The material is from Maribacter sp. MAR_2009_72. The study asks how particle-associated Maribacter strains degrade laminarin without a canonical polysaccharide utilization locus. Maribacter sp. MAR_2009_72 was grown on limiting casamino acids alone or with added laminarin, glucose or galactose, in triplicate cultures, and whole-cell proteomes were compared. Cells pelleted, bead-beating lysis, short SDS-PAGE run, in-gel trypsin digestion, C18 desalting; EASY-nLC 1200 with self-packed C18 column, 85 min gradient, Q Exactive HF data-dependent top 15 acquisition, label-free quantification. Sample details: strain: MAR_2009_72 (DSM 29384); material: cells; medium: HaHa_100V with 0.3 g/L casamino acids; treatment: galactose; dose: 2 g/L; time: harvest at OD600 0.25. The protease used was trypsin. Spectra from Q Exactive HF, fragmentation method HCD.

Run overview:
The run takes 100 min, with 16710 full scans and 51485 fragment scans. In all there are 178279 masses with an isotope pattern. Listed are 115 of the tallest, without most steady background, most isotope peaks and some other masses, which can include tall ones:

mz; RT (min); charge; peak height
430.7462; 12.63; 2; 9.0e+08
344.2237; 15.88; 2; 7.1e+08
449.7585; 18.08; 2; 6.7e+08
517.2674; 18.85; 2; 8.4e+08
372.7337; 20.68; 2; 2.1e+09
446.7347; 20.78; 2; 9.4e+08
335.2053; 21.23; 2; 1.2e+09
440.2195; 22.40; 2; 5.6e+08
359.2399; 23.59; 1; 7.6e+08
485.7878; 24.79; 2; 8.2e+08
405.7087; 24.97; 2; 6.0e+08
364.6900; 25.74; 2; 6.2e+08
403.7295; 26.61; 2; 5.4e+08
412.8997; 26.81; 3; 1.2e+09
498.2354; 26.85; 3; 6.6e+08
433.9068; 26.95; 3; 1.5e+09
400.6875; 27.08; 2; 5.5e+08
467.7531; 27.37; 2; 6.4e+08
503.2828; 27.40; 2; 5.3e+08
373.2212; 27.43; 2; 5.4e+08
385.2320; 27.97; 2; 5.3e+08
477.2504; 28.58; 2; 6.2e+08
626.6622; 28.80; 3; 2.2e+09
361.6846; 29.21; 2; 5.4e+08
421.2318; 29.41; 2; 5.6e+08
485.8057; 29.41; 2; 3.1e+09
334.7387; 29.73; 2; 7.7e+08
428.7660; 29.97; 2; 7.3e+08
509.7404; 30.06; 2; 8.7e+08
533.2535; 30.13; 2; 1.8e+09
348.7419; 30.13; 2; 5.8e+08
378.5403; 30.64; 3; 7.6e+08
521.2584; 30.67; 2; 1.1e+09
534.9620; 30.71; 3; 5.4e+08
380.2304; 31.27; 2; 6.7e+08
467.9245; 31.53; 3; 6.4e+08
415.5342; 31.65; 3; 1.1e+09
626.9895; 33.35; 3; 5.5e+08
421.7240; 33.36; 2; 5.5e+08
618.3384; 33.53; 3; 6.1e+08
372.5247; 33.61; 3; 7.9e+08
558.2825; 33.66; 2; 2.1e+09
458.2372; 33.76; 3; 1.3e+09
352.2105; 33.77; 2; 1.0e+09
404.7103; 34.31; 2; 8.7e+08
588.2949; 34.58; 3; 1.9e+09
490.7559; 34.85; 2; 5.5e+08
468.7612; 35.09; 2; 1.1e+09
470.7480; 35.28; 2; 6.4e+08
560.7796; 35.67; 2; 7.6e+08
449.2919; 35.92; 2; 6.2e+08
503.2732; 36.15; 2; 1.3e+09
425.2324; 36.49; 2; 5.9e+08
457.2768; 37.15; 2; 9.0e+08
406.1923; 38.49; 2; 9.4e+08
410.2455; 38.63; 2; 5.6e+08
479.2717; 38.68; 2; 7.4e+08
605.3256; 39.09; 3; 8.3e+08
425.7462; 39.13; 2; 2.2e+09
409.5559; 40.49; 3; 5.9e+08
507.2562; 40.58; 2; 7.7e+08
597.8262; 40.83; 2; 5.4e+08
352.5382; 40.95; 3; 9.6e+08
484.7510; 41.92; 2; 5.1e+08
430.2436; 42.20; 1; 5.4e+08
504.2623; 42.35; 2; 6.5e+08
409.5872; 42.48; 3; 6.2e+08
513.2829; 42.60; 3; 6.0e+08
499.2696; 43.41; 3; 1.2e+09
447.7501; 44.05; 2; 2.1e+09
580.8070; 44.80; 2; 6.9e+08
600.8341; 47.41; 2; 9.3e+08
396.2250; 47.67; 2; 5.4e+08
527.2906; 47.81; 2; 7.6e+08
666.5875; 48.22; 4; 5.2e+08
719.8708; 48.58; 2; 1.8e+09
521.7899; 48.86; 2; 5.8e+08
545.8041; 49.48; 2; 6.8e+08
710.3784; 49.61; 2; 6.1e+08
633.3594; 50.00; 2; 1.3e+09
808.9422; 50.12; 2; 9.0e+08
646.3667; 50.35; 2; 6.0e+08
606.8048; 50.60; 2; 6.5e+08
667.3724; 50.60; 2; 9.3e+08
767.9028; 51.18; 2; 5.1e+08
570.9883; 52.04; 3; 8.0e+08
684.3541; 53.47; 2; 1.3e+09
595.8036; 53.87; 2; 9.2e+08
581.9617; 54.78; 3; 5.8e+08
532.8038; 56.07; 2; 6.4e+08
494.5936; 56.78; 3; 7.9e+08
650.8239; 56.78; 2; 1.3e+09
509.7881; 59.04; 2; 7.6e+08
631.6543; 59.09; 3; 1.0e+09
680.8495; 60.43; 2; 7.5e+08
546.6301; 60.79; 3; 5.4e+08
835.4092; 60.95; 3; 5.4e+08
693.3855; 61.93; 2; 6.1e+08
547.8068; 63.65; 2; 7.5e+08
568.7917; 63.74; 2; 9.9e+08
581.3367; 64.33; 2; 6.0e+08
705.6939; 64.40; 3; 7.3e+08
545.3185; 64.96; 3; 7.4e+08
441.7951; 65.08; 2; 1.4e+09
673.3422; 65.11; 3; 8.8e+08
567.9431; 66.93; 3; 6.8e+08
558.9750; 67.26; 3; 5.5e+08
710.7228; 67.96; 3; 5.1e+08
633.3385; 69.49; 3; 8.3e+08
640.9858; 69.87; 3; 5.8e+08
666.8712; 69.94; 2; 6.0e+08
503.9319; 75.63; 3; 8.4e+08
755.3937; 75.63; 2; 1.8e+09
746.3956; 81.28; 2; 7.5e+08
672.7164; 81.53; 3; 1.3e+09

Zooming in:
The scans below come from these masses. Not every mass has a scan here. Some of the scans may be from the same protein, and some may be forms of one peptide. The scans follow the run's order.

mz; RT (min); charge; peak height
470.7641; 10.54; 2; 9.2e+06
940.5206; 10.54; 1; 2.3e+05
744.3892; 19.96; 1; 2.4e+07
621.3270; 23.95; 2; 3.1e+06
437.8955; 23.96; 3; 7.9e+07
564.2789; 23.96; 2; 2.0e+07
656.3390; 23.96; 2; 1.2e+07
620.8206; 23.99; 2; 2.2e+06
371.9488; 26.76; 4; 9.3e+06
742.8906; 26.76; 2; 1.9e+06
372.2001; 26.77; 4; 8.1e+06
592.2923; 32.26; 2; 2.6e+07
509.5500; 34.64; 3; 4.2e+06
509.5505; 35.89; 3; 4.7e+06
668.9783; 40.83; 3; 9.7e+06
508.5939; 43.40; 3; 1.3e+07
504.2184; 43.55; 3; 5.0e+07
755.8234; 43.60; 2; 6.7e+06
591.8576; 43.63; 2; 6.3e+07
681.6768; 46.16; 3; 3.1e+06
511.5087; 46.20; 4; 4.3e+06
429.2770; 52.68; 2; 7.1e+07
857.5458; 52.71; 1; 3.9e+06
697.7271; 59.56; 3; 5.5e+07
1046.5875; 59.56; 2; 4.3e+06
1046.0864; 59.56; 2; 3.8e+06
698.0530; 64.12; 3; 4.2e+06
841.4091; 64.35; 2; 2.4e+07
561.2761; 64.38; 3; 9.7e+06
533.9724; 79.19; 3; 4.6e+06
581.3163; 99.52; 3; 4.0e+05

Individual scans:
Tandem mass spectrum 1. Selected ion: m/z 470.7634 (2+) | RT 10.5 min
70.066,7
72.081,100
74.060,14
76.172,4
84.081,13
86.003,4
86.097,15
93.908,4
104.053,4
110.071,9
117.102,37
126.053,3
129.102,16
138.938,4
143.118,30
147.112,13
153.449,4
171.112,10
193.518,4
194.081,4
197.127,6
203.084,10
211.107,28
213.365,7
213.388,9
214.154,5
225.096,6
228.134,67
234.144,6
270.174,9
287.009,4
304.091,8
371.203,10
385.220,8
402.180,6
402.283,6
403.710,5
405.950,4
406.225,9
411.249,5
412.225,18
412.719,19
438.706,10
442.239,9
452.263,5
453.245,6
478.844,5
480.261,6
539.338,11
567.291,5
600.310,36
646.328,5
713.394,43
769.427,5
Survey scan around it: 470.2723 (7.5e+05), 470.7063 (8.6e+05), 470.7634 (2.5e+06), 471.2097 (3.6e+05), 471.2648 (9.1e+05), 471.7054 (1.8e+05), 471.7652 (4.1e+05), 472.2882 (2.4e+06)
Ranked matches:
  VQLSAAHSK, probability 0.99
Protein: 2-amino-3-ketobutyrate coenzyme A ligase (kbl, A0ABY0UYA7, Maribacter dokdonensis)
Fragment matches:
y_1	147.112
y_2	234.144
y_3	371.203
y_4	442.239
y_6	600.310
y_7	713.394
b_2	228.134
y_1-H2O	129.102
y_8-H2O++	412.225
y_8-NH3++	412.719
b_2-NH3	211.107
int(HS)	225.096
imm(V)	72.081
imm(K-NH3)	84.081
imm(L/I)	86.097
imm(H)	110.071

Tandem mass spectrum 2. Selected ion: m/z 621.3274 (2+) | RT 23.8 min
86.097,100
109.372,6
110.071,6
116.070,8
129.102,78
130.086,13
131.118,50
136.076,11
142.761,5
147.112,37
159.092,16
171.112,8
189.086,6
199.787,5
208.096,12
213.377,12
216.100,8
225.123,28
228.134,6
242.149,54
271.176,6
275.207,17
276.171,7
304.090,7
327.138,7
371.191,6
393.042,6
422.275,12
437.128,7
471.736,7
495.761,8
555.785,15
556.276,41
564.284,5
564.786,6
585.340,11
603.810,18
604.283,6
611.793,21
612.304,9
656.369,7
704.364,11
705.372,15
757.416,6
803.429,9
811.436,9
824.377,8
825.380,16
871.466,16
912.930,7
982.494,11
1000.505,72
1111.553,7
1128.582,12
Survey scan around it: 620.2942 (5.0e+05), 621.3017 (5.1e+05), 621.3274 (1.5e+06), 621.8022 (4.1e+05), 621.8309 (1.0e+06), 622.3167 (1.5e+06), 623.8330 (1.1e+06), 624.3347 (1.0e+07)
Ranked matches:
  LQENTAYFKK, probability 0.99
Protein: 2-amino-3-ketobutyrate coenzyme A ligase (kbl, A0ABY0UYA7, Maribacter dokdonensis)
Fragment matches:
y_1	147.112
y_2	275.207
y_3	422.275
y_4	585.340
y_5	656.369
y_6	757.416
y_7	871.466
y_8	1000.505
y_9++	564.786
b_2	242.149
b_3	371.191
y_1-H2O	129.102
y_1-NH3	130.086
y_8-H2O	982.494
y_9-H2O++	555.785
y_9-NH3++	556.276
b_2-NH3	225.123
int(FK)	276.171
imm(L/I)	86.097
imm(Y)	136.076

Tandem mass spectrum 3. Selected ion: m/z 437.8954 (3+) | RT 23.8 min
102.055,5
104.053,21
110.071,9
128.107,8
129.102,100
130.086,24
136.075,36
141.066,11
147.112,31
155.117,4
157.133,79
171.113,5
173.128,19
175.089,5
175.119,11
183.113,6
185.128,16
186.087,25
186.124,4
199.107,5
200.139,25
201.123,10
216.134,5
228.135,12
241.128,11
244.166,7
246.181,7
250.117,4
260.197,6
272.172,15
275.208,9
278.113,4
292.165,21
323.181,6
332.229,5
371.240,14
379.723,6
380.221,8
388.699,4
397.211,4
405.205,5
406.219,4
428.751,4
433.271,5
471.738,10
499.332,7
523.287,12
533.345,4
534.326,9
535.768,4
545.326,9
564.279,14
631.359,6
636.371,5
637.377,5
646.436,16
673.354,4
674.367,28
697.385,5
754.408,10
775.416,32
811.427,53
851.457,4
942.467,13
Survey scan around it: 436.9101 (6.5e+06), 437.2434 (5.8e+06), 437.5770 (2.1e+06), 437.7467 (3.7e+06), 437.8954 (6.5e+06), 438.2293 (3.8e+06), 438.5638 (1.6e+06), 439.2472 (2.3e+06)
Ranked matches:
  ALGGAMGGYTTGKK, probability 0.99
Protein: 2-amino-3-ketobutyrate coenzyme A ligase (kbl, A0ABY0UYA7, Maribacter dokdonensis)
Fragment matches:
y_1	147.112
y_2	275.208
y_3	332.229
y_4	433.271
y_5	534.326
y_6	697.385
y_7	754.408
y_8	811.427
y_8++	406.219
y_9	942.467
y_9++	471.738
y_11++	535.768
y_12++	564.279
b_2	185.128
y_1-H2O	129.102
y_1-NH3	130.086
y_8-H2O++	397.211
a_2	157.133
int(LG)	171.113
int(GGA)	186.087
int(GK)	186.124
int(LGG)	228.135
int(GGY)	278.113
imm(M)	104.053
imm(Y)	136.075

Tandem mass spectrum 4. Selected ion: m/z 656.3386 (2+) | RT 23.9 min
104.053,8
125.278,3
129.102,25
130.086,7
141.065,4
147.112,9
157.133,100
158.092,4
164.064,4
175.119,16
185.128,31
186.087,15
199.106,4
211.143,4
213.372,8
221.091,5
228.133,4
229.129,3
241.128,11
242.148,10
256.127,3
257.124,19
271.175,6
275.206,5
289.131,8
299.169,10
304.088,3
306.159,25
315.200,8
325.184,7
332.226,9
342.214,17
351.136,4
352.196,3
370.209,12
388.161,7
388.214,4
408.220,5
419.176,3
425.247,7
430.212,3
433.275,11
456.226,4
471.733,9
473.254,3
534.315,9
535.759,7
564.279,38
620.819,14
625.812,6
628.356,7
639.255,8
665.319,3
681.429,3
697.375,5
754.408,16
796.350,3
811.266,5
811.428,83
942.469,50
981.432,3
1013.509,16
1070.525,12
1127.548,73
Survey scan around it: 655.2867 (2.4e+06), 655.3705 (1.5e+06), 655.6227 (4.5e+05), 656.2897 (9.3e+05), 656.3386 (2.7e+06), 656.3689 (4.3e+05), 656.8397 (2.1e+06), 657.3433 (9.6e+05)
Same neutral mass as scan 3, in a different charge state and at about the same time. Recurring here: that scan's y_5, y_6, y_7, y_8, y_9, y_9++, y_11++ and y_12++.
Ranked matches:
  ALGGAMGGYTTGKK, probability 0.99
Protein: 2-amino-3-ketobutyrate coenzyme A ligase (kbl, A0ABY0UYA7, Maribacter dokdonensis)
Fragment matches:
y_1	147.112
y_2	275.206
y_3	332.226
y_4	433.275
y_5	534.315
y_6	697.375
y_7	754.408
y_8	811.428
y_9	942.469
y_9++	471.733
y_10	1013.509
y_11	1070.525
y_11++	535.759
y_12	1127.548
y_12++	564.279
y_13++	620.819
b_2	185.128
b_3	242.148
b_4	299.169
b_5	370.209
y_1-H2O	129.102
y_1-NH3	130.086
y_3-NH3	315.200
b_5-H2O	352.196
a_2	157.133
a_4	271.175
a_5	342.214
int(GGA)	186.087
int(GY)	221.091
int(LGG)	228.133
int(TTGK)	388.214
imm(M)	104.053

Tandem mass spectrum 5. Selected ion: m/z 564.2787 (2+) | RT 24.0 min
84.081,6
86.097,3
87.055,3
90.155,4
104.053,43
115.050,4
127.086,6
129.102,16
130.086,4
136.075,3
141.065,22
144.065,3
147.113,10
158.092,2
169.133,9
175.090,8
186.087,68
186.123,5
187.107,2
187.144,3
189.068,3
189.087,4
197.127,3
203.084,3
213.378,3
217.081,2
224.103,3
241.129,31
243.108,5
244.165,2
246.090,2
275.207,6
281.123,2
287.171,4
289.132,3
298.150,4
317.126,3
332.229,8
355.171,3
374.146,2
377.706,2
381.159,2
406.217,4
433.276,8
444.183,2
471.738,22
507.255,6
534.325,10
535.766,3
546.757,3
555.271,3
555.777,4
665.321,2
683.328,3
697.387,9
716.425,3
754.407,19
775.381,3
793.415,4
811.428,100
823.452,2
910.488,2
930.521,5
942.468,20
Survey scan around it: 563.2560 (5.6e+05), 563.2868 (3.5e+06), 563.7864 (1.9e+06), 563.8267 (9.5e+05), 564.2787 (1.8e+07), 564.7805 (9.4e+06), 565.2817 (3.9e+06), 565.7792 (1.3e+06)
Compared with scan 4, the neutral mass is about 184.12 Da lighter. The two peak together, so the shorter may have broken off the longer in the ion source. The peaks in common include that scan's y_4, y_5, y_6, y_7, y_8, y_9, y_9++ and y_11++. Shifted by that mass: scan 4's b_4 to 115.050 (b_2 here), b_5 to 186.087 (b_3 here).
Ranked matches:
  GGAMGGYTTGKK, probability 0.99
Protein: 2-amino-3-ketobutyrate coenzyme A ligase (kbl, A0ABY0UYA7, Maribacter dokdonensis)
Fragment matches:
y_1	147.113
y_2	275.207
y_3	332.229
y_4	433.276
y_5	534.325
y_6	697.387
y_7	754.407
y_7++	377.706
y_8	811.428
y_8++	406.217
y_9	942.468
y_9++	471.738
y_10++	507.255
y_11++	535.766
b_2	115.050
b_3	186.087
b_4	317.126
b_5	374.146
y_1-H2O	129.102
y_1-NH3	130.086
y_8-H2O	793.415
a_2	87.055
a_3	158.092
a_4	289.132
parent-H2O++	555.271
int(AM-CO)	175.090
int(GK)	186.123
int(MG)	189.068
int(AM)	203.084
int(MGG)	246.090
int(TGK)	287.171
imm(K-NH3)	84.081
imm(M)	104.053
imm(Y)	136.075

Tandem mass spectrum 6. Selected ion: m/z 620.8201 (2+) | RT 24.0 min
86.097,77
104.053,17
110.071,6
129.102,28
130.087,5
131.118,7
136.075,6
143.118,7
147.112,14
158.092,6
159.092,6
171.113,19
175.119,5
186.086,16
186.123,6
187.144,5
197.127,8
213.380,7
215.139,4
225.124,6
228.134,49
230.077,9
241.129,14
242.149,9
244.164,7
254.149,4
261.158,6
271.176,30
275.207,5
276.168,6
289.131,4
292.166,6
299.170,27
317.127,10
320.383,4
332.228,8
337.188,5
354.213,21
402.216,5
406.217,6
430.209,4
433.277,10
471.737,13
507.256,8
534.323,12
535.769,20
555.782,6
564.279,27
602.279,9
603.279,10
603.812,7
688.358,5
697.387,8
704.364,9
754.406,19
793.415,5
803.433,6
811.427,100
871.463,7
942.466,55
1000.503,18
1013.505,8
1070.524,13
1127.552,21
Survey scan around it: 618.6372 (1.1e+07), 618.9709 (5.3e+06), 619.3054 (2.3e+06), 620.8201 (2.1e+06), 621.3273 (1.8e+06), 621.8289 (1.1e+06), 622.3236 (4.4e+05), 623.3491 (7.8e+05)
Relative to scan 4, the neutral mass is about 71.04 Da lighter. The two peak together, so the shorter may have broken off the longer in the ion source. Recurring here: that scan's y_8, y_9, y_9++, y_10, y_11, y_11++, y_12 and y_12++. Moved by the same mass: scan 4's b_3 to 171.113 (b_2 here), b_4 to 228.134 (b_3 here), b_5 to 299.170 (b_4 here).
Ranked matches:
  LGGAMGGYTTGKK, probability 0.99
Protein: 2-amino-3-ketobutyrate coenzyme A ligase (kbl, A0ABY0UYA7, Maribacter dokdonensis)
Fragment matches:
y_1	147.112
y_2	275.207
y_3	332.228
y_4	433.277
y_5	534.323
y_6	697.387
y_7	754.406
y_8	811.427
y_8++	406.217
y_9	942.466
y_9++	471.737
y_10	1013.505
y_10++	507.256
y_11	1070.524
y_11++	535.769
y_12	1127.552
y_12++	564.279
b_2	171.113
b_3	228.134
b_4	299.170
b_5	430.209
y_1-H2O	129.102
y_1-NH3	130.087
y_8-H2O	793.415
a_2	143.118
a_4	271.176
a_5	402.216
int(GGA)	186.086
int(GK)	186.123
int(GGAM)	317.127
imm(L/I)	86.097
imm(M)	104.053
imm(Y)	136.075

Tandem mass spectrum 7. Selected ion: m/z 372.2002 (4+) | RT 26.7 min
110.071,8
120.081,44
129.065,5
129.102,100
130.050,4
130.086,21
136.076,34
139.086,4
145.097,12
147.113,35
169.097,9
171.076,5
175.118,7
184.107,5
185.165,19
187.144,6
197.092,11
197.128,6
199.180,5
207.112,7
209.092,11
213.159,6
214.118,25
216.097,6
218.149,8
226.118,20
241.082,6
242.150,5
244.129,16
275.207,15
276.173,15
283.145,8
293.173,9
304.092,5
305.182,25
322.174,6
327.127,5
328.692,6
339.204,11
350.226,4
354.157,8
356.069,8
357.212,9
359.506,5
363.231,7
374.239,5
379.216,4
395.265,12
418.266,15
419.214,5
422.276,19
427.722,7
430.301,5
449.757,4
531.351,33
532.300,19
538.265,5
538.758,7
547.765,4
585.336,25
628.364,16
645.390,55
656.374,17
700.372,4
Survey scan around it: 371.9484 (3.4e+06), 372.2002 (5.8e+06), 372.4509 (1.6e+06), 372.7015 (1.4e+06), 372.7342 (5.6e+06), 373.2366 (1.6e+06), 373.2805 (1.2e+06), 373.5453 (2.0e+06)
Ranked matches:
  DKLQENTAYFKK via the M+1 peak, probability 0.98
Protein: 2-amino-3-ketobutyrate coenzyme A ligase (kbl, A0ABY0UYA7, Maribacter dokdonensis)
Fragment matches:
y_1	147.113
y_2	275.207
y_3	422.276
y_4	585.336
y_4++	293.173
y_5	656.374
y_5++	328.692
y_6++	379.216
b_2	244.129
b_3	357.212
y_1-H2O	129.102
y_1-NH3	130.086
y_7-NH3++	427.722
b_2-H2O	226.118
b_3-H2O	339.204
imm(F)	120.081
imm(Y)	136.076

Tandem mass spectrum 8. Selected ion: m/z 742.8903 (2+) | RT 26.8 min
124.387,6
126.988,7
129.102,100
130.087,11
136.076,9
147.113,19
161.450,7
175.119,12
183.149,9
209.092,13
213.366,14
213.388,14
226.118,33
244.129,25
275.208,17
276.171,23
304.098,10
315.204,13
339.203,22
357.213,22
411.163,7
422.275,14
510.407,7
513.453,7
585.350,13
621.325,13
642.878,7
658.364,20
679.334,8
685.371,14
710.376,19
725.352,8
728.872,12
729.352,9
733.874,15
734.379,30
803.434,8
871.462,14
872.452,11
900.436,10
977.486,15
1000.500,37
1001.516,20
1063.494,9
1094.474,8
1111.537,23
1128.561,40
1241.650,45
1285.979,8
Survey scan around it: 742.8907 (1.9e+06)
Relative to scan 2, the neutral mass is about 243.13 Da heavier. The peaks in common include that scan's y_1, y_2, y_3, y_4, y_7 and y_8.
Ranked matches:
  DKLQENTAYFKK, probability 0.99
Protein: 2-amino-3-ketobutyrate coenzyme A ligase (kbl, A0ABY0UYA7, Maribacter dokdonensis)
Fragment matches:
y_1	147.113
y_2	275.208
y_3	422.275
y_4	585.350
y_7	871.462
y_8	1000.500
y_9	1128.561
y_10	1241.650
y_10++	621.325
y_11++	685.371
b_2	244.129
b_3	357.213
b_8	900.436
b_9	1063.494
y_1-H2O	129.102
y_1-NH3	130.087
y_9-NH3	1111.537
b_2-H2O	226.118
b_3-H2O	339.203
parent-H2O++	733.874
parent-NH3++	734.379
int(FK)	276.171
imm(Y)	136.076

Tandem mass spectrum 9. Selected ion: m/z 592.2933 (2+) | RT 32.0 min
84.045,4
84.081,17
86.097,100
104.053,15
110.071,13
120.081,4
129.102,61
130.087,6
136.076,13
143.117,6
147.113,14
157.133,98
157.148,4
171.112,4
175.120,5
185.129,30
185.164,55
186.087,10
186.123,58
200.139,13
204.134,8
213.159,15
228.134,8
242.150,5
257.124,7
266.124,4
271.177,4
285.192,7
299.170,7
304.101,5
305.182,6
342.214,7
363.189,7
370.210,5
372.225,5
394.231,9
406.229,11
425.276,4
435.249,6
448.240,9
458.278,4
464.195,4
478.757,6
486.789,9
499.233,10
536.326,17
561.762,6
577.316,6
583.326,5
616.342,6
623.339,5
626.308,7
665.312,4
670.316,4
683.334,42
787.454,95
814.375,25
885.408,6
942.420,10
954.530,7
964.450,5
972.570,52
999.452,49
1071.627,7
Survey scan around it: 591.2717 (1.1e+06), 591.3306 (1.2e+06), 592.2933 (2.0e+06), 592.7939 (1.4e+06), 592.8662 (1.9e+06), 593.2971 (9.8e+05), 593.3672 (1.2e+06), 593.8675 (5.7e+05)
Relative to scan 4, this peptide measures about 128.09 Da lighter. Recurring here: that scan's b_2, b_3, b_4, b_5 and y_1. Shifted by that mass: scan 4's y_3 to 204.134 (y_2 here), y_4 to 305.182 (y_3 here), y_5 to 406.229 (y_4 here), y_7 to 626.308 (y_6 here), y_8 to 683.334 (y_7 here).
Ranked matches:
  ALGGAMGGYTTGK, probability 0.99
Protein: 2-amino-3-ketobutyrate coenzyme A ligase (kbl, A0ABY0UYA7, Maribacter dokdonensis)
Fragment matches:
y_1	147.113
y_2	204.134
y_3	305.182
y_4	406.229
y_6	626.308
y_7	683.334
y_8	814.375
y_9	885.408
y_10	942.420
y_11	999.452
b_2	185.129
b_3	242.150
b_4	299.170
b_5	370.210
y_1-H2O	129.102
y_1-NH3	130.087
y_2-H2O	186.123
a_2	157.133
a_4	271.177
a_5	342.214
int(LG-CO)	143.117
int(LG)	171.112
int(GGA)	186.087
int(LGG)	228.134
imm(K-NH3)	84.081
imm(L/I)	86.097
imm(M)	104.053
imm(Y)	136.076

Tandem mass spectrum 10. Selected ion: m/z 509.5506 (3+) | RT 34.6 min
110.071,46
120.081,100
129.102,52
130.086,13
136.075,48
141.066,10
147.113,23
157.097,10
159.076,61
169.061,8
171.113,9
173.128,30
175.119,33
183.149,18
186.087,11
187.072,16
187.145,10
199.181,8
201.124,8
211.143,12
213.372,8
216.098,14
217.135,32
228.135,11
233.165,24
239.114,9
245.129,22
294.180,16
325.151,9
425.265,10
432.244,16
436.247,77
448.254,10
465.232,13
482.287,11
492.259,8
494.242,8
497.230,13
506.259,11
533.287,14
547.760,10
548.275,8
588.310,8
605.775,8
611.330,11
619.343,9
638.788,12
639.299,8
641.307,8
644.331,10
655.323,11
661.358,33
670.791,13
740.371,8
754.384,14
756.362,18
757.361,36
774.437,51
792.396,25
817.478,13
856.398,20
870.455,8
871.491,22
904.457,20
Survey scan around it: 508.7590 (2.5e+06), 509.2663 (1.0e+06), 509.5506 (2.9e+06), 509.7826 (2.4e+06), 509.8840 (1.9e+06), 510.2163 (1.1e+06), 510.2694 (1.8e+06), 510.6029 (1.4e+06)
Ranked matches:
  DAMDTHGFGM[+15.9949]SSVR, probability 0.90
Protein: 2-amino-3-ketobutyrate coenzyme A ligase (kbl, A0ABY0UYA7, Maribacter dokdonensis)
Fragment matches:
y_1	175.119
y_4	448.254
y_8	856.398
y_9++	497.230
y_10++	547.760
y_12++	670.791
b_2	187.072
y_6-CH4SO	588.310
y_8-CH4SO	792.396
y_9-CH4SO++	465.232
y_12-CH4SO++	638.788
b_2-H2O	169.061
a_2	159.076
imm(H)	110.071
imm(F)	120.081

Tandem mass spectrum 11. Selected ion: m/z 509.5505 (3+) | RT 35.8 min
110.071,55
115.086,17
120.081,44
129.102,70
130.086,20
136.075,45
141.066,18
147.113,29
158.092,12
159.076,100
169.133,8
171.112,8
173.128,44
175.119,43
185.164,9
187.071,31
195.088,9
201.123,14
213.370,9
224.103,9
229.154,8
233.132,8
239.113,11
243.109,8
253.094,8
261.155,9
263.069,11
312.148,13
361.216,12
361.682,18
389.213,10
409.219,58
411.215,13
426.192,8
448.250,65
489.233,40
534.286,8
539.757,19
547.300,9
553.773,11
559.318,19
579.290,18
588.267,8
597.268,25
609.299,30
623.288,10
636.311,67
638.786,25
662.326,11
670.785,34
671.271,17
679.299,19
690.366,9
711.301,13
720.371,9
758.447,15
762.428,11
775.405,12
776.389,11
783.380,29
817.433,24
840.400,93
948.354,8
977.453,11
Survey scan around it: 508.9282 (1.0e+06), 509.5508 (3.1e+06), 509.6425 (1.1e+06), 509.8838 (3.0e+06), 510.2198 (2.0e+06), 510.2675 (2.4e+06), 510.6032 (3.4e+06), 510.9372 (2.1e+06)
The same precursor as scan 10. A modification may sit on another residue here, which would move the fragments between the two sites. The peaks in common include scan 10's b_2, y_1, y_4 and y_12++.
Ranked matches:
  DAM[+15.9949]DTHGFGMSSVR, probability 0.99
Protein: 2-amino-3-ketobutyrate coenzyme A ligase (kbl, A0ABY0UYA7, Maribacter dokdonensis)
Fragment matches:
y_1	175.119
y_3	361.216
y_4	448.250
y_5	579.290
y_6	636.311
y_7	783.380
y_8	840.400
y_9	977.453
y_9++	489.233
y_10++	539.757
y_11++	597.268
y_12++	670.785
b_2	187.071
b_9	948.354
y_1-NH3	158.092
y_11-H2O++	588.267
y_12-CH4SO++	638.786
a_2	159.076
int(HG)	195.088
int(TH)	239.113
int(M[+15.9949]D)	263.069
imm(H)	110.071
imm(F)	120.081

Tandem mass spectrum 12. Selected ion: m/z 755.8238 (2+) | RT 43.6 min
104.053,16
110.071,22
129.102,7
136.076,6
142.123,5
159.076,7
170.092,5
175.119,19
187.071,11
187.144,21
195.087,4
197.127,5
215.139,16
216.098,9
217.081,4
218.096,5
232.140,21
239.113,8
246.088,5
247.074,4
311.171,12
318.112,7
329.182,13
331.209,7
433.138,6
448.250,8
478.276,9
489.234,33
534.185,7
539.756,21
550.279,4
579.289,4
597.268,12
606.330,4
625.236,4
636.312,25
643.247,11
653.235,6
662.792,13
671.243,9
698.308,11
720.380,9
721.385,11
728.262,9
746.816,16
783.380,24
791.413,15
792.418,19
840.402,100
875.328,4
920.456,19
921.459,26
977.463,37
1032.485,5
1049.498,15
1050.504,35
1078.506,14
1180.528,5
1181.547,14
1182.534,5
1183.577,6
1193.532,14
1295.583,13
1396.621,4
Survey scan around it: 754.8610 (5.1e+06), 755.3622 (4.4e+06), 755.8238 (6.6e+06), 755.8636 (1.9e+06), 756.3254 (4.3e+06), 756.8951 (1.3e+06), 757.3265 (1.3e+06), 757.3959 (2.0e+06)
Against scan 11, this peptide measures about 16.00 Da lighter. Recurring here: that scan's y_5, y_6, y_7, y_8, y_9, y_9++, y_10++ and y_11++. Shifted by that mass, divided by the ion's charge: that scan's y_12++ to 662.792.
Ranked matches:
  DAMDTHGFGMSSVR, probability 0.99
Protein: 2-amino-3-ketobutyrate coenzyme A ligase (kbl, A0ABY0UYA7, Maribacter dokdonensis)
Fragment matches:
y_1	175.119
y_4	448.250
y_5	579.289
y_6	636.312
y_7	783.380
y_8	840.402
y_9	977.463
y_9++	489.234
y_10	1078.506
y_10++	539.756
y_11	1193.532
y_11++	597.268
y_12++	662.792
y_13++	698.308
b_2	187.071
b_3	318.112
b_4	433.138
b_5	534.185
b_6	671.243
b_7	728.262
b_8	875.328
b_6-H2O	653.235
a_2	159.076
a_6	643.247
parent-H2O++	746.816
int(HG)	195.087
int(DT)	217.081
int(TH)	239.113
int(MD)	247.074
imm(M)	104.053
imm(H)	110.071
Probably mixed in: ITNMEEANQFVGR, charge 2, m/z 754.86; its peaks: b_2 215.139, y_2 232.140, b_3 329.182, y_3 331.209, y_4 478.276, y_5 606.330, y_6 720.380, y_7 791.413, y_8 920.456, y_9 1049.498

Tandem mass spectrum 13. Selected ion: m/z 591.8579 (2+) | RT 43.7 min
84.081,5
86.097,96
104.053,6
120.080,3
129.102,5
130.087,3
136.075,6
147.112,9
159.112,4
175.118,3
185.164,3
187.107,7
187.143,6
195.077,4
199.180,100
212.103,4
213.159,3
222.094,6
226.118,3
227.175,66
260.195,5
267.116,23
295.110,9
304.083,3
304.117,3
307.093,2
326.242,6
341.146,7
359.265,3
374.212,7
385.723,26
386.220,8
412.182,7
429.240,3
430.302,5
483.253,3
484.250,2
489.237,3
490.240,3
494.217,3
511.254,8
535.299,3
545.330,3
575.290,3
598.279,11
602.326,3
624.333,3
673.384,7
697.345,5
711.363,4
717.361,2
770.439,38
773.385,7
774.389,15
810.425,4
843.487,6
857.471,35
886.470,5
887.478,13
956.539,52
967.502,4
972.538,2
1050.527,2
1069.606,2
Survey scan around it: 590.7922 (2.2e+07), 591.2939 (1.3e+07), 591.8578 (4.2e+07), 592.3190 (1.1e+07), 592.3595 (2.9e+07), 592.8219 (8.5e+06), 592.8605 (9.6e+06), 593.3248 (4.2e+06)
Ranked matches:
  IIVSPQDAVIK, probability 0.99
Protein: 2-amino-3-ketobutyrate coenzyme A ligase (kbl, A0ABY0UYA7, Maribacter dokdonensis)
Fragment matches:
y_1	147.112
y_2	260.195
y_3	359.265
y_4	430.302
y_5	545.330
y_6	673.384
y_7	770.439
y_7++	385.723
y_8	857.471
y_8++	429.240
y_9	956.539
b_2	227.175
b_3	326.242
y_1-H2O	129.102
y_1-NH3	130.087
a_2	199.180
int(VS-CO)	159.112
int(IV-CO)	185.164
int(VS)	187.107
int(IV)	213.159
int(PQ)	226.118
int(PQD)	341.146
int(PQDA)	412.182
int(PQDAVI)	624.333
imm(K-NH3)	84.081
imm(L/I)	86.097

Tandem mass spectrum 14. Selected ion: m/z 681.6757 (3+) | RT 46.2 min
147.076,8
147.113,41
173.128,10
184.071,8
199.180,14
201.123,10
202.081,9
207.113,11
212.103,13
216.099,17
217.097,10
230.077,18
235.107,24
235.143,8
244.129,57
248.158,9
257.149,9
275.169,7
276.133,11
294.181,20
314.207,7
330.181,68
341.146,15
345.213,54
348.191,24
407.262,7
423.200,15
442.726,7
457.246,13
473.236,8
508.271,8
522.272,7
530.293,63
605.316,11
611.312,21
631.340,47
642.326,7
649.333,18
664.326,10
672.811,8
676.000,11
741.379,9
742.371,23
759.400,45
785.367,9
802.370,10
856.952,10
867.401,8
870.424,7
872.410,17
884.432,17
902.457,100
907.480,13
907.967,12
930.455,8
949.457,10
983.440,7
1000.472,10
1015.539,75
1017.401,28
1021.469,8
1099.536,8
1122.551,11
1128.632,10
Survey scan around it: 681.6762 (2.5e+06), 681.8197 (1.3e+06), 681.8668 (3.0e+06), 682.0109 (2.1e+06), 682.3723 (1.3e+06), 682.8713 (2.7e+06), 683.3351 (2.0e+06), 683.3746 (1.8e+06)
Ranked matches:
  NDTSLRDKLQENTAYFK, probability 0.99
Protein: 2-amino-3-ketobutyrate coenzyme A ligase (kbl, A0ABY0UYA7, Maribacter dokdonensis)
Fragment matches:
y_1	147.113
y_2	294.181
y_3	457.246
y_7	872.410
y_8	1000.472
y_14++	856.952
y_15++	907.480
y_15+++	605.316
b_2	230.077
b_7	802.370
b_8	930.455
b_9++	522.272
y_5-H2O	611.312
y_8-NH3	983.440
b_14-NH3++	785.367
a_2	202.081
parent-NH3+++	676.000

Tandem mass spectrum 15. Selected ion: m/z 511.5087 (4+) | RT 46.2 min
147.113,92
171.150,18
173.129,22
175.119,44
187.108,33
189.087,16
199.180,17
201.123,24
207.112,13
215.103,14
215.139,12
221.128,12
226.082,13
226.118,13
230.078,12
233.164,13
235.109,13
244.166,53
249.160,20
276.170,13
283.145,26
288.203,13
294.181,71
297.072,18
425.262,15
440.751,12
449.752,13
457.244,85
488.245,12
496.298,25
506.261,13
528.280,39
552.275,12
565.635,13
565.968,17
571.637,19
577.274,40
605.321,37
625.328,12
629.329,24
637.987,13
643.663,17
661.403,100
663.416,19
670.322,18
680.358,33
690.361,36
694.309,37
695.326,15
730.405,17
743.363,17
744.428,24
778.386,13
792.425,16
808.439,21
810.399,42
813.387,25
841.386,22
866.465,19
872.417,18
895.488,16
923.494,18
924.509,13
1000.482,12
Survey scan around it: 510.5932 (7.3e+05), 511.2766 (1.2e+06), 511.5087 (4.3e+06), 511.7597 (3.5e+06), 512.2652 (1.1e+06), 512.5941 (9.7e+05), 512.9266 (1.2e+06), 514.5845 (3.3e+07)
The same neutral mass as scan 14, at another charge and at about the same time. Recurring here: scan 14's b_2, y_1, y_2, y_3, y_7, y_8 and y_15+++.
Ranked matches:
  NDTSLRDKLQENTAYFK, probability 0.99
Protein: 2-amino-3-ketobutyrate coenzyme A ligase (kbl, A0ABY0UYA7, Maribacter dokdonensis)
Fragment matches:
y_1	147.113
y_2	294.181
y_3	457.244
y_4	528.280
y_5	629.329
y_6	743.363
y_7	872.417
y_8	1000.482
y_14+++	571.637
y_15+++	605.321
y_16+++	643.663
b_2	230.078
y_2-H2O	276.170
b_6-NH3	670.322

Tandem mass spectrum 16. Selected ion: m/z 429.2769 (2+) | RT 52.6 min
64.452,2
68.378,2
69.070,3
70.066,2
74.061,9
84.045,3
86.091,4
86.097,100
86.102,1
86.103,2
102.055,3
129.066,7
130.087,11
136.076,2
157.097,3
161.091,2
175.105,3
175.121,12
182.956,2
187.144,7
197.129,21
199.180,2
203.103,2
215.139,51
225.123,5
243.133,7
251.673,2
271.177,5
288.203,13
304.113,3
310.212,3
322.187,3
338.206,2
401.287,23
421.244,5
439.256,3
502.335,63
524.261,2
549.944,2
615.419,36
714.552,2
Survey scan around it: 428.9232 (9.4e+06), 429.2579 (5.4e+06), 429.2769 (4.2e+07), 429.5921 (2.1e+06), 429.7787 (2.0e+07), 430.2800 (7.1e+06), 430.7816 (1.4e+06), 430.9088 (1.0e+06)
Ranked matches:
  EIITLLR, probability 0.99
Protein: 2-amino-3-ketobutyrate coenzyme A ligase (kbl, A0ABY0UYA7, Maribacter dokdonensis)
Fragment matches:
y_1	175.121
y_2	288.203
y_3	401.287
y_4	502.335
y_4++	251.673
y_5	615.419
b_2	243.133
y_2-NH3	271.177
b_2-H2O	225.123
b_3-H2O	338.206
b_4-H2O	439.256
a_1	102.055
a_2	215.139
imm(T)	74.061
imm(E-H2O)	84.045
imm(L/I)	86.097

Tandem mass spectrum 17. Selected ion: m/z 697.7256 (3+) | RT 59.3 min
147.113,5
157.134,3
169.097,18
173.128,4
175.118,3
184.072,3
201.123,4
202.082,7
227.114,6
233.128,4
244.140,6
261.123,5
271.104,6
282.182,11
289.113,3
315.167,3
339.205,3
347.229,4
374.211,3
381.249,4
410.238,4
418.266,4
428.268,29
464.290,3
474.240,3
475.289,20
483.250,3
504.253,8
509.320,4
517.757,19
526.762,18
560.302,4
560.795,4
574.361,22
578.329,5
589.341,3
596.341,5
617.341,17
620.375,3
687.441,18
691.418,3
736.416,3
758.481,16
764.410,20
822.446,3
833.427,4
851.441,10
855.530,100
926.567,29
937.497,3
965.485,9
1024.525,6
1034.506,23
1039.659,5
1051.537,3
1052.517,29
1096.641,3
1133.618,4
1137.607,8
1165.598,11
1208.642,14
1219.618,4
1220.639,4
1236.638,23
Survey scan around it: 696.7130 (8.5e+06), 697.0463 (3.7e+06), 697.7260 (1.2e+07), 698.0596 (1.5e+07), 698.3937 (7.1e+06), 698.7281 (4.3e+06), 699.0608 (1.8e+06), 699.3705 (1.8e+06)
Ranked matches:
  SRPYLFSNSLAPAIVGASIK, probability 0.99
Protein: 2-amino-3-ketobutyrate coenzyme A ligase (kbl, A0ABY0UYA7, Maribacter dokdonensis)
Fragment matches:
y_1	147.113
y_3	347.229
y_4	418.266
y_5	475.289
y_6	574.361
y_7	687.441
y_8	758.481
y_9	855.530
y_9++	428.268
y_10	926.567
y_11	1039.659
b_2	244.140
b_4	504.253
b_5	617.341
b_6	764.410
b_7	851.441
b_8	965.485
b_8++	483.250
b_9	1052.517
b_9++	526.762
b_10	1165.598
b_11	1236.638
y_4-NH3++	201.123
b_2-NH3	227.114
b_7-H2O	833.427
b_8-H2O++	474.240
b_9-H2O	1034.506
b_9-H2O++	517.757
b_11-NH3	1219.618
a_6	736.416
a_9	1024.525
a_10	1137.607
a_11	1208.642
int(AP)	169.097
int(SN-H2O)	184.072
int(SN)	202.082
int(PY-CO)	233.128
int(PY)	261.123
int(SNS-H2O)	271.104
int(LAP)	282.182
int(SNS)	289.113
int(NSL)	315.167
int(PYL)	374.211
int(PAIV)	381.249

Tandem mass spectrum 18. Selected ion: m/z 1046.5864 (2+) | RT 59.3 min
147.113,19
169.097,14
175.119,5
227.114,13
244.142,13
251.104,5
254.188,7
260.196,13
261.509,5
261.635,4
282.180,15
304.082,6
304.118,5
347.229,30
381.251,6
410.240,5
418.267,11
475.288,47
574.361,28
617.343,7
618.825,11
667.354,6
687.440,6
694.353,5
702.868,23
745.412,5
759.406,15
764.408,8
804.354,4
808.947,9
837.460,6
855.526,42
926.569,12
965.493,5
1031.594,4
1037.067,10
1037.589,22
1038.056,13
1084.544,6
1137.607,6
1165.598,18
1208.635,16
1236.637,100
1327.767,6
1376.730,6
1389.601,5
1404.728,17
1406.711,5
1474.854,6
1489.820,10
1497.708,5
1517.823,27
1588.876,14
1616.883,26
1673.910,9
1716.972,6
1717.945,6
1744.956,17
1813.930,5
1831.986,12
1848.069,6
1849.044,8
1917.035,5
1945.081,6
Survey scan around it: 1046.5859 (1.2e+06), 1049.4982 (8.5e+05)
Ranked matches:
  SRPYLFSNSLAPAIVGASIK via the M+1 peak, probability 0.99
Protein: 2-amino-3-ketobutyrate coenzyme A ligase (kbl, A0ABY0UYA7, Maribacter dokdonensis)
Fragment matches:
y_1	147.113
y_2	260.196
y_3	347.229
y_4	418.267
y_5	475.288
y_6	574.361
y_7	687.440
y_9	855.526
y_10	926.569
y_14	1327.767
y_15	1474.854
b_2	244.142
b_5	617.343
b_6	764.408
b_8	965.493
b_10	1165.598
b_11	1236.637
b_11++	618.825
b_12++	667.354
b_13	1404.728
b_13++	702.868
b_14	1517.823
b_14++	759.406
b_15	1616.883
b_15++	808.947
b_16	1673.910
b_16++	837.460
b_17	1744.956
b_18	1831.986
b_19	1945.081
b_2-NH3	227.114
b_13-NH3++	694.353
b_18-H2O	1813.930
a_10	1137.607
a_13	1376.730
a_14	1489.820
parent-H2O++	1037.067
parent-NH3++	1037.589
int(AP)	169.097
int(LAP)	282.180
int(PAIV)	381.251

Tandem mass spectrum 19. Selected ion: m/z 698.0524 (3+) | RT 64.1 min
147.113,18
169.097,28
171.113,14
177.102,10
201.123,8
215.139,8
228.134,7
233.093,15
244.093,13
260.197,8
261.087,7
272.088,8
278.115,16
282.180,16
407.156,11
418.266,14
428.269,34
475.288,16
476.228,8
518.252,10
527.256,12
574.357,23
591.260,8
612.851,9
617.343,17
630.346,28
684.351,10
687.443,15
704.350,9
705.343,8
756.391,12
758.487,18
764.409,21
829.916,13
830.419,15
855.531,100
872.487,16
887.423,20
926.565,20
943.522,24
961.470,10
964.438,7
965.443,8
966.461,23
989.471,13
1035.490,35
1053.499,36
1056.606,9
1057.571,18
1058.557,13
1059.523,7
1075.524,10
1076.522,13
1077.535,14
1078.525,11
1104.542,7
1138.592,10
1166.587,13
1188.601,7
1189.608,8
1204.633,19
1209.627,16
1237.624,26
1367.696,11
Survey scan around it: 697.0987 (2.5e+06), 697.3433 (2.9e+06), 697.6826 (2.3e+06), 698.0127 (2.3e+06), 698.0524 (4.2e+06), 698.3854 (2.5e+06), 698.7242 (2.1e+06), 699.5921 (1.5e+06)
Against scan 17, the neutral mass is about 0.98 Da heavier. Recurring here: scan 17's y_1, y_4, y_5, y_6, y_7, y_9, y_9++ and y_10. Shifted by that mass, divided by the ion's charge: scan 17's b_8 to 966.461, b_9 to 1053.499, b_9++ to 527.256, b_10 to 1166.587, b_11 to 1237.624.
Ranked matches:
  SRPYLFSN[+0.9840]SLAPAIVGASIK, probability 0.98
Protein: 2-amino-3-ketobutyrate coenzyme A ligase (kbl, A0ABY0UYA7, Maribacter dokdonensis)
Fragment matches:
y_1	147.113
y_2	260.197
y_4	418.266
y_5	475.288
y_6	574.357
y_7	687.443
y_9	855.531
y_9++	428.269
y_10	926.565
b_5	617.343
b_6	764.409
b_8	966.461
b_9	1053.499
b_9++	527.256
b_10	1166.587
b_11	1237.624
y_4-NH3++	201.123
y_13-NH3++	612.851
b_9-H2O	1035.490
b_9-H2O++	518.252
a_10	1138.592
a_11	1209.627
int(AP)	169.097
int(VGA)	228.134
int(LAP)	282.180

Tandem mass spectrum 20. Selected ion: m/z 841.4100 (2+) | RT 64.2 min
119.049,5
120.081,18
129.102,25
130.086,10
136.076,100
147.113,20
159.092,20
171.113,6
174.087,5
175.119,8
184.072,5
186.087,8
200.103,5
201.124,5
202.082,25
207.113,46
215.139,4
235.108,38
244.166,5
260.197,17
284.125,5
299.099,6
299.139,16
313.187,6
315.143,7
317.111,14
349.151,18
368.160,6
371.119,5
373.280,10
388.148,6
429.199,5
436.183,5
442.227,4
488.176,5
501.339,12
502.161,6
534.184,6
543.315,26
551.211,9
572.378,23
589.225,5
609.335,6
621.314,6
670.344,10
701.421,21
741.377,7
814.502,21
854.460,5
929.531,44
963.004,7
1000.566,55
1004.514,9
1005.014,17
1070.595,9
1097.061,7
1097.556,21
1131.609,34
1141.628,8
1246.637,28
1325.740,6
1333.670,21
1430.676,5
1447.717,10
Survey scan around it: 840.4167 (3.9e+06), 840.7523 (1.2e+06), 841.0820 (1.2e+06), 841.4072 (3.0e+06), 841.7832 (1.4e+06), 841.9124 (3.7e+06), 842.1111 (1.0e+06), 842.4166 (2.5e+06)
Ranked matches:
  YANSDMADLEAQLIK, probability 0.99
Protein: 2-amino-3-ketobutyrate coenzyme A ligase (kbl, A0ABY0UYA7, Maribacter dokdonensis)
Fragment matches:
y_1	147.113
y_2	260.197
y_3	373.280
y_4	501.339
y_5	572.378
y_6	701.421
y_7	814.502
y_8	929.531
y_9	1000.566
y_10	1131.609
y_11	1246.637
y_12	1333.670
y_13	1447.717
b_2	235.108
b_3	349.151
b_4	436.183
b_5	551.211
y_1-H2O	129.102
y_1-NH3	130.086
y_13-NH3	1430.676
b_5-NH3	534.184
a_2	207.113
int(NS-CO)	174.087
int(NS-H2O)	184.072
int(AN)	186.087
int(AQ)	200.103
int(NS)	202.082
int(NSD-H2O)	299.099
int(AQL)	313.187
int(NSD)	317.111
int(ANSD)	388.148
int(ADLE)	429.199
int(LEAQ)	442.227
imm(Y)	136.076

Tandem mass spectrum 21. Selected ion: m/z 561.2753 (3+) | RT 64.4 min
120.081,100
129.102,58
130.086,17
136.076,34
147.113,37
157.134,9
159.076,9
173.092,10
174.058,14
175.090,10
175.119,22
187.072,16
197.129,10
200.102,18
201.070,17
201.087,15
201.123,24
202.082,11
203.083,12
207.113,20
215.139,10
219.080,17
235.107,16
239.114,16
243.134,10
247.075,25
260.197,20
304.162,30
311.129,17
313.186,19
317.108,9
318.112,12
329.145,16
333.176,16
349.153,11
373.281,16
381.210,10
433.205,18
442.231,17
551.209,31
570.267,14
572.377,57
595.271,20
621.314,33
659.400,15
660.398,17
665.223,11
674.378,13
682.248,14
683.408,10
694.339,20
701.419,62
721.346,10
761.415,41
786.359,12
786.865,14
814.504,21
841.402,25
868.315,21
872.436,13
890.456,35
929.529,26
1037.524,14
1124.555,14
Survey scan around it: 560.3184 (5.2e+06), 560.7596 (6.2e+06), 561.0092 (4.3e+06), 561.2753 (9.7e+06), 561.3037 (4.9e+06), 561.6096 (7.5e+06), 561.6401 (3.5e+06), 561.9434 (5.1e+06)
The same neutral mass as scan 20, in a different charge state and at about the same time. The peaks in common include scan 20's b_5, y_1, y_2, y_3, y_5, y_6, y_7 and y_8.
Ranked matches:
  YANSDMADLEAQLIK, probability 0.99
Protein: 2-amino-3-ketobutyrate coenzyme A ligase (kbl, A0ABY0UYA7, Maribacter dokdonensis)
Fragment matches:
y_1	147.113
y_2	260.197
y_3	373.281
y_5	572.377
y_6	701.419
y_7	814.504
y_8	929.529
b_2	235.107
b_3	349.153
b_5	551.209
b_6	682.248
b_8	868.315
y_1-H2O	129.102
y_1-NH3	130.086
y_6-H2O	683.408
b_6-NH3	665.223
a_2	207.113
parent++	841.402
int(AQL)	313.186
int(NSD)	317.108
int(DMA)	318.112
int(EAQ)	329.145
int(LEAQ)	442.231
imm(Y)	136.076

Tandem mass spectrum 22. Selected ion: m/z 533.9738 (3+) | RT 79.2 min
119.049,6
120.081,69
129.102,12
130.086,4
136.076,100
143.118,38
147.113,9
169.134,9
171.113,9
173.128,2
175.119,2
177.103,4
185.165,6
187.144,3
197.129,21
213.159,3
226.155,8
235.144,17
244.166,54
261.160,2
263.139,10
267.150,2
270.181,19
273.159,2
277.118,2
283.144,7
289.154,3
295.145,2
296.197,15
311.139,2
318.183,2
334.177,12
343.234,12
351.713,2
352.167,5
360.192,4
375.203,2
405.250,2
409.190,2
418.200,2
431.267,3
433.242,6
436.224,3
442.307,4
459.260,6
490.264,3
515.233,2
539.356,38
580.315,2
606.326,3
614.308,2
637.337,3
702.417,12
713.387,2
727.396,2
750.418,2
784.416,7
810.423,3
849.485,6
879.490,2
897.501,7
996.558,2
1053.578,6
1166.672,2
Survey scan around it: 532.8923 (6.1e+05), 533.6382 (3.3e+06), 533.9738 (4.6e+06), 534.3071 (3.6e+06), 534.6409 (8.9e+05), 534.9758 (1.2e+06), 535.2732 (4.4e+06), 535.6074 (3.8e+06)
Ranked matches:
  GIYVIGFFYPVVPK via the M+1 peak, probability 0.99
Protein: 2-amino-3-ketobutyrate coenzyme A ligase (kbl, A0ABY0UYA7, Maribacter dokdonensis)
Fragment matches:
y_1	147.113
y_2	244.166
y_3	343.234
y_4	442.307
y_5	539.356
y_5++	270.181
y_6	702.417
y_6++	351.713
y_7	849.485
y_8	996.558
y_9	1053.578
y_10	1166.672
b_2	171.113
b_3	334.177
b_4	433.242
b_7	750.418
y_1-H2O	129.102
y_1-NH3	130.086
y_2-H2O	226.155
y_8-NH3++	490.264
a_2	143.118
a_4	405.250
int(PV-CO)	169.134
int(VI-CO)	185.165
int(PV)	197.129
int(VI)	213.159
int(YV-CO)	235.144
int(YV)	263.139
int(FF-CO)	267.150
int(FY-CO)	283.144
int(FF)	295.145
int(PVV)	296.197
int(FY)	311.139
int(IGF)	318.183
int(GFF)	352.167
int(YPV)	360.192
int(YPVV)	459.260
int(GFFY)	515.233
imm(F)	120.081
imm(Y)	136.076

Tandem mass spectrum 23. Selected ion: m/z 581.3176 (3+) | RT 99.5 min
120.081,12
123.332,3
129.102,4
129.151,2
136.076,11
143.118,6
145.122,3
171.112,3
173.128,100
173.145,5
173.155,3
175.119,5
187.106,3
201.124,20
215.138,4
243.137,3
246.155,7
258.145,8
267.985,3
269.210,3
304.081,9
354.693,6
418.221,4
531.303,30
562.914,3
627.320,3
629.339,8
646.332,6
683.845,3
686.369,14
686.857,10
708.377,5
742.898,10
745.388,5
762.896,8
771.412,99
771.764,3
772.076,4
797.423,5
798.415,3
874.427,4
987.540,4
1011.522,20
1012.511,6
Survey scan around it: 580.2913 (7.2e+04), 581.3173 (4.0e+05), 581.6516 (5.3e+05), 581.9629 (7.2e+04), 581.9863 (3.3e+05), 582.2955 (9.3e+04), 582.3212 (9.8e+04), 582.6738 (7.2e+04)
Ranked matches:
  SLGLNNRLEVDLGWR, probability 0.99
Fragment matches:
y_1	175.119
y_3	418.221
y_4	531.303
y_5	646.332
y_10++	629.339
y_11++	686.369
y_12++	742.898
y_13++	771.412
b_2	201.124
b_3	258.145
y_13-NH3++	762.896
a_2	173.128
int(LG-CO)	143.118
int(LG)	171.112

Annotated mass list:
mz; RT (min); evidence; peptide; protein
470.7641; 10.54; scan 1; VQLSAAHSK; kbl
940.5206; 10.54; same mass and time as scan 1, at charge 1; VQLSAAHSK; kbl
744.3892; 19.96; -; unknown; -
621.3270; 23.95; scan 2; LQENTAYFKK; kbl
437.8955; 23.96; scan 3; ALGGAMGGYTTGKK; kbl
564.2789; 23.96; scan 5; GGAMGGYTTGKK; kbl
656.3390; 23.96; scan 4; ALGGAMGGYTTGKK; kbl
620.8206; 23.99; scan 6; LGGAMGGYTTGKK; kbl
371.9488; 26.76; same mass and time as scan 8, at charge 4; DKLQENTAYFKK; kbl
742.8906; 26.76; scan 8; DKLQENTAYFKK; kbl
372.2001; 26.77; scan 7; DKLQENTAYFKK via the M+1 peak; kbl
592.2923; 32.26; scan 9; ALGGAMGGYTTGK; kbl
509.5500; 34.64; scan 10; DAMDTHGFGM[+15.9949]SSVR; kbl
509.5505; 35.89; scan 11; DAM[+15.9949]DTHGFGMSSVR; kbl
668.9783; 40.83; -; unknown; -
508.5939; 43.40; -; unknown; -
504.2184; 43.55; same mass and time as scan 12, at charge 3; DAMDTHGFGMSSVR; kbl
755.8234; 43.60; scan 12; DAMDTHGFGMSSVR; kbl
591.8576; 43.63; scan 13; IIVSPQDAVIK; kbl
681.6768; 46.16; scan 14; NDTSLRDKLQENTAYFK; kbl
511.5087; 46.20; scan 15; NDTSLRDKLQENTAYFK; kbl
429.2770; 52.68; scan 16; EIITLLR; kbl
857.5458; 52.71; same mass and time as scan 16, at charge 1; EIITLLR; kbl
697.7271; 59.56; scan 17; SRPYLFSNSLAPAIVGASIK; kbl
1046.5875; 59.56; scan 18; SRPYLFSNSLAPAIVGASIK via the M+1 peak; kbl
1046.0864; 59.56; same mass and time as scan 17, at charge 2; SRPYLFSNSLAPAIVGASIK; kbl
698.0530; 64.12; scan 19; SRPYLFSN[+0.9840]SLAPAIVGASIK; kbl
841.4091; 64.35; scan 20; YANSDMADLEAQLIK; kbl
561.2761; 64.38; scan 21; YANSDMADLEAQLIK; kbl
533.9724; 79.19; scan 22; GIYVIGFFYPVVPK via the M+1 peak; kbl
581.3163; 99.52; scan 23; SLGLNNRLEVDLGWR; -

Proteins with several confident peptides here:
- Scans 1, 2, 3, 4, 5, 6, 7, 8, 9, 10, 11, 12, 13, 14, 15, 16, 17, 18, 19, 20, 21 and 22: 14 peptides of 2-amino-3-ketobutyrate coenzyme A ligase (kbl, A0ABY0UYA7, Maribacter dokdonensis). These scans cover residues 27-37, 67-80, 153-167, 245-265, 268-287, 294-311, 349-362 and 369-377 of its 397 residues.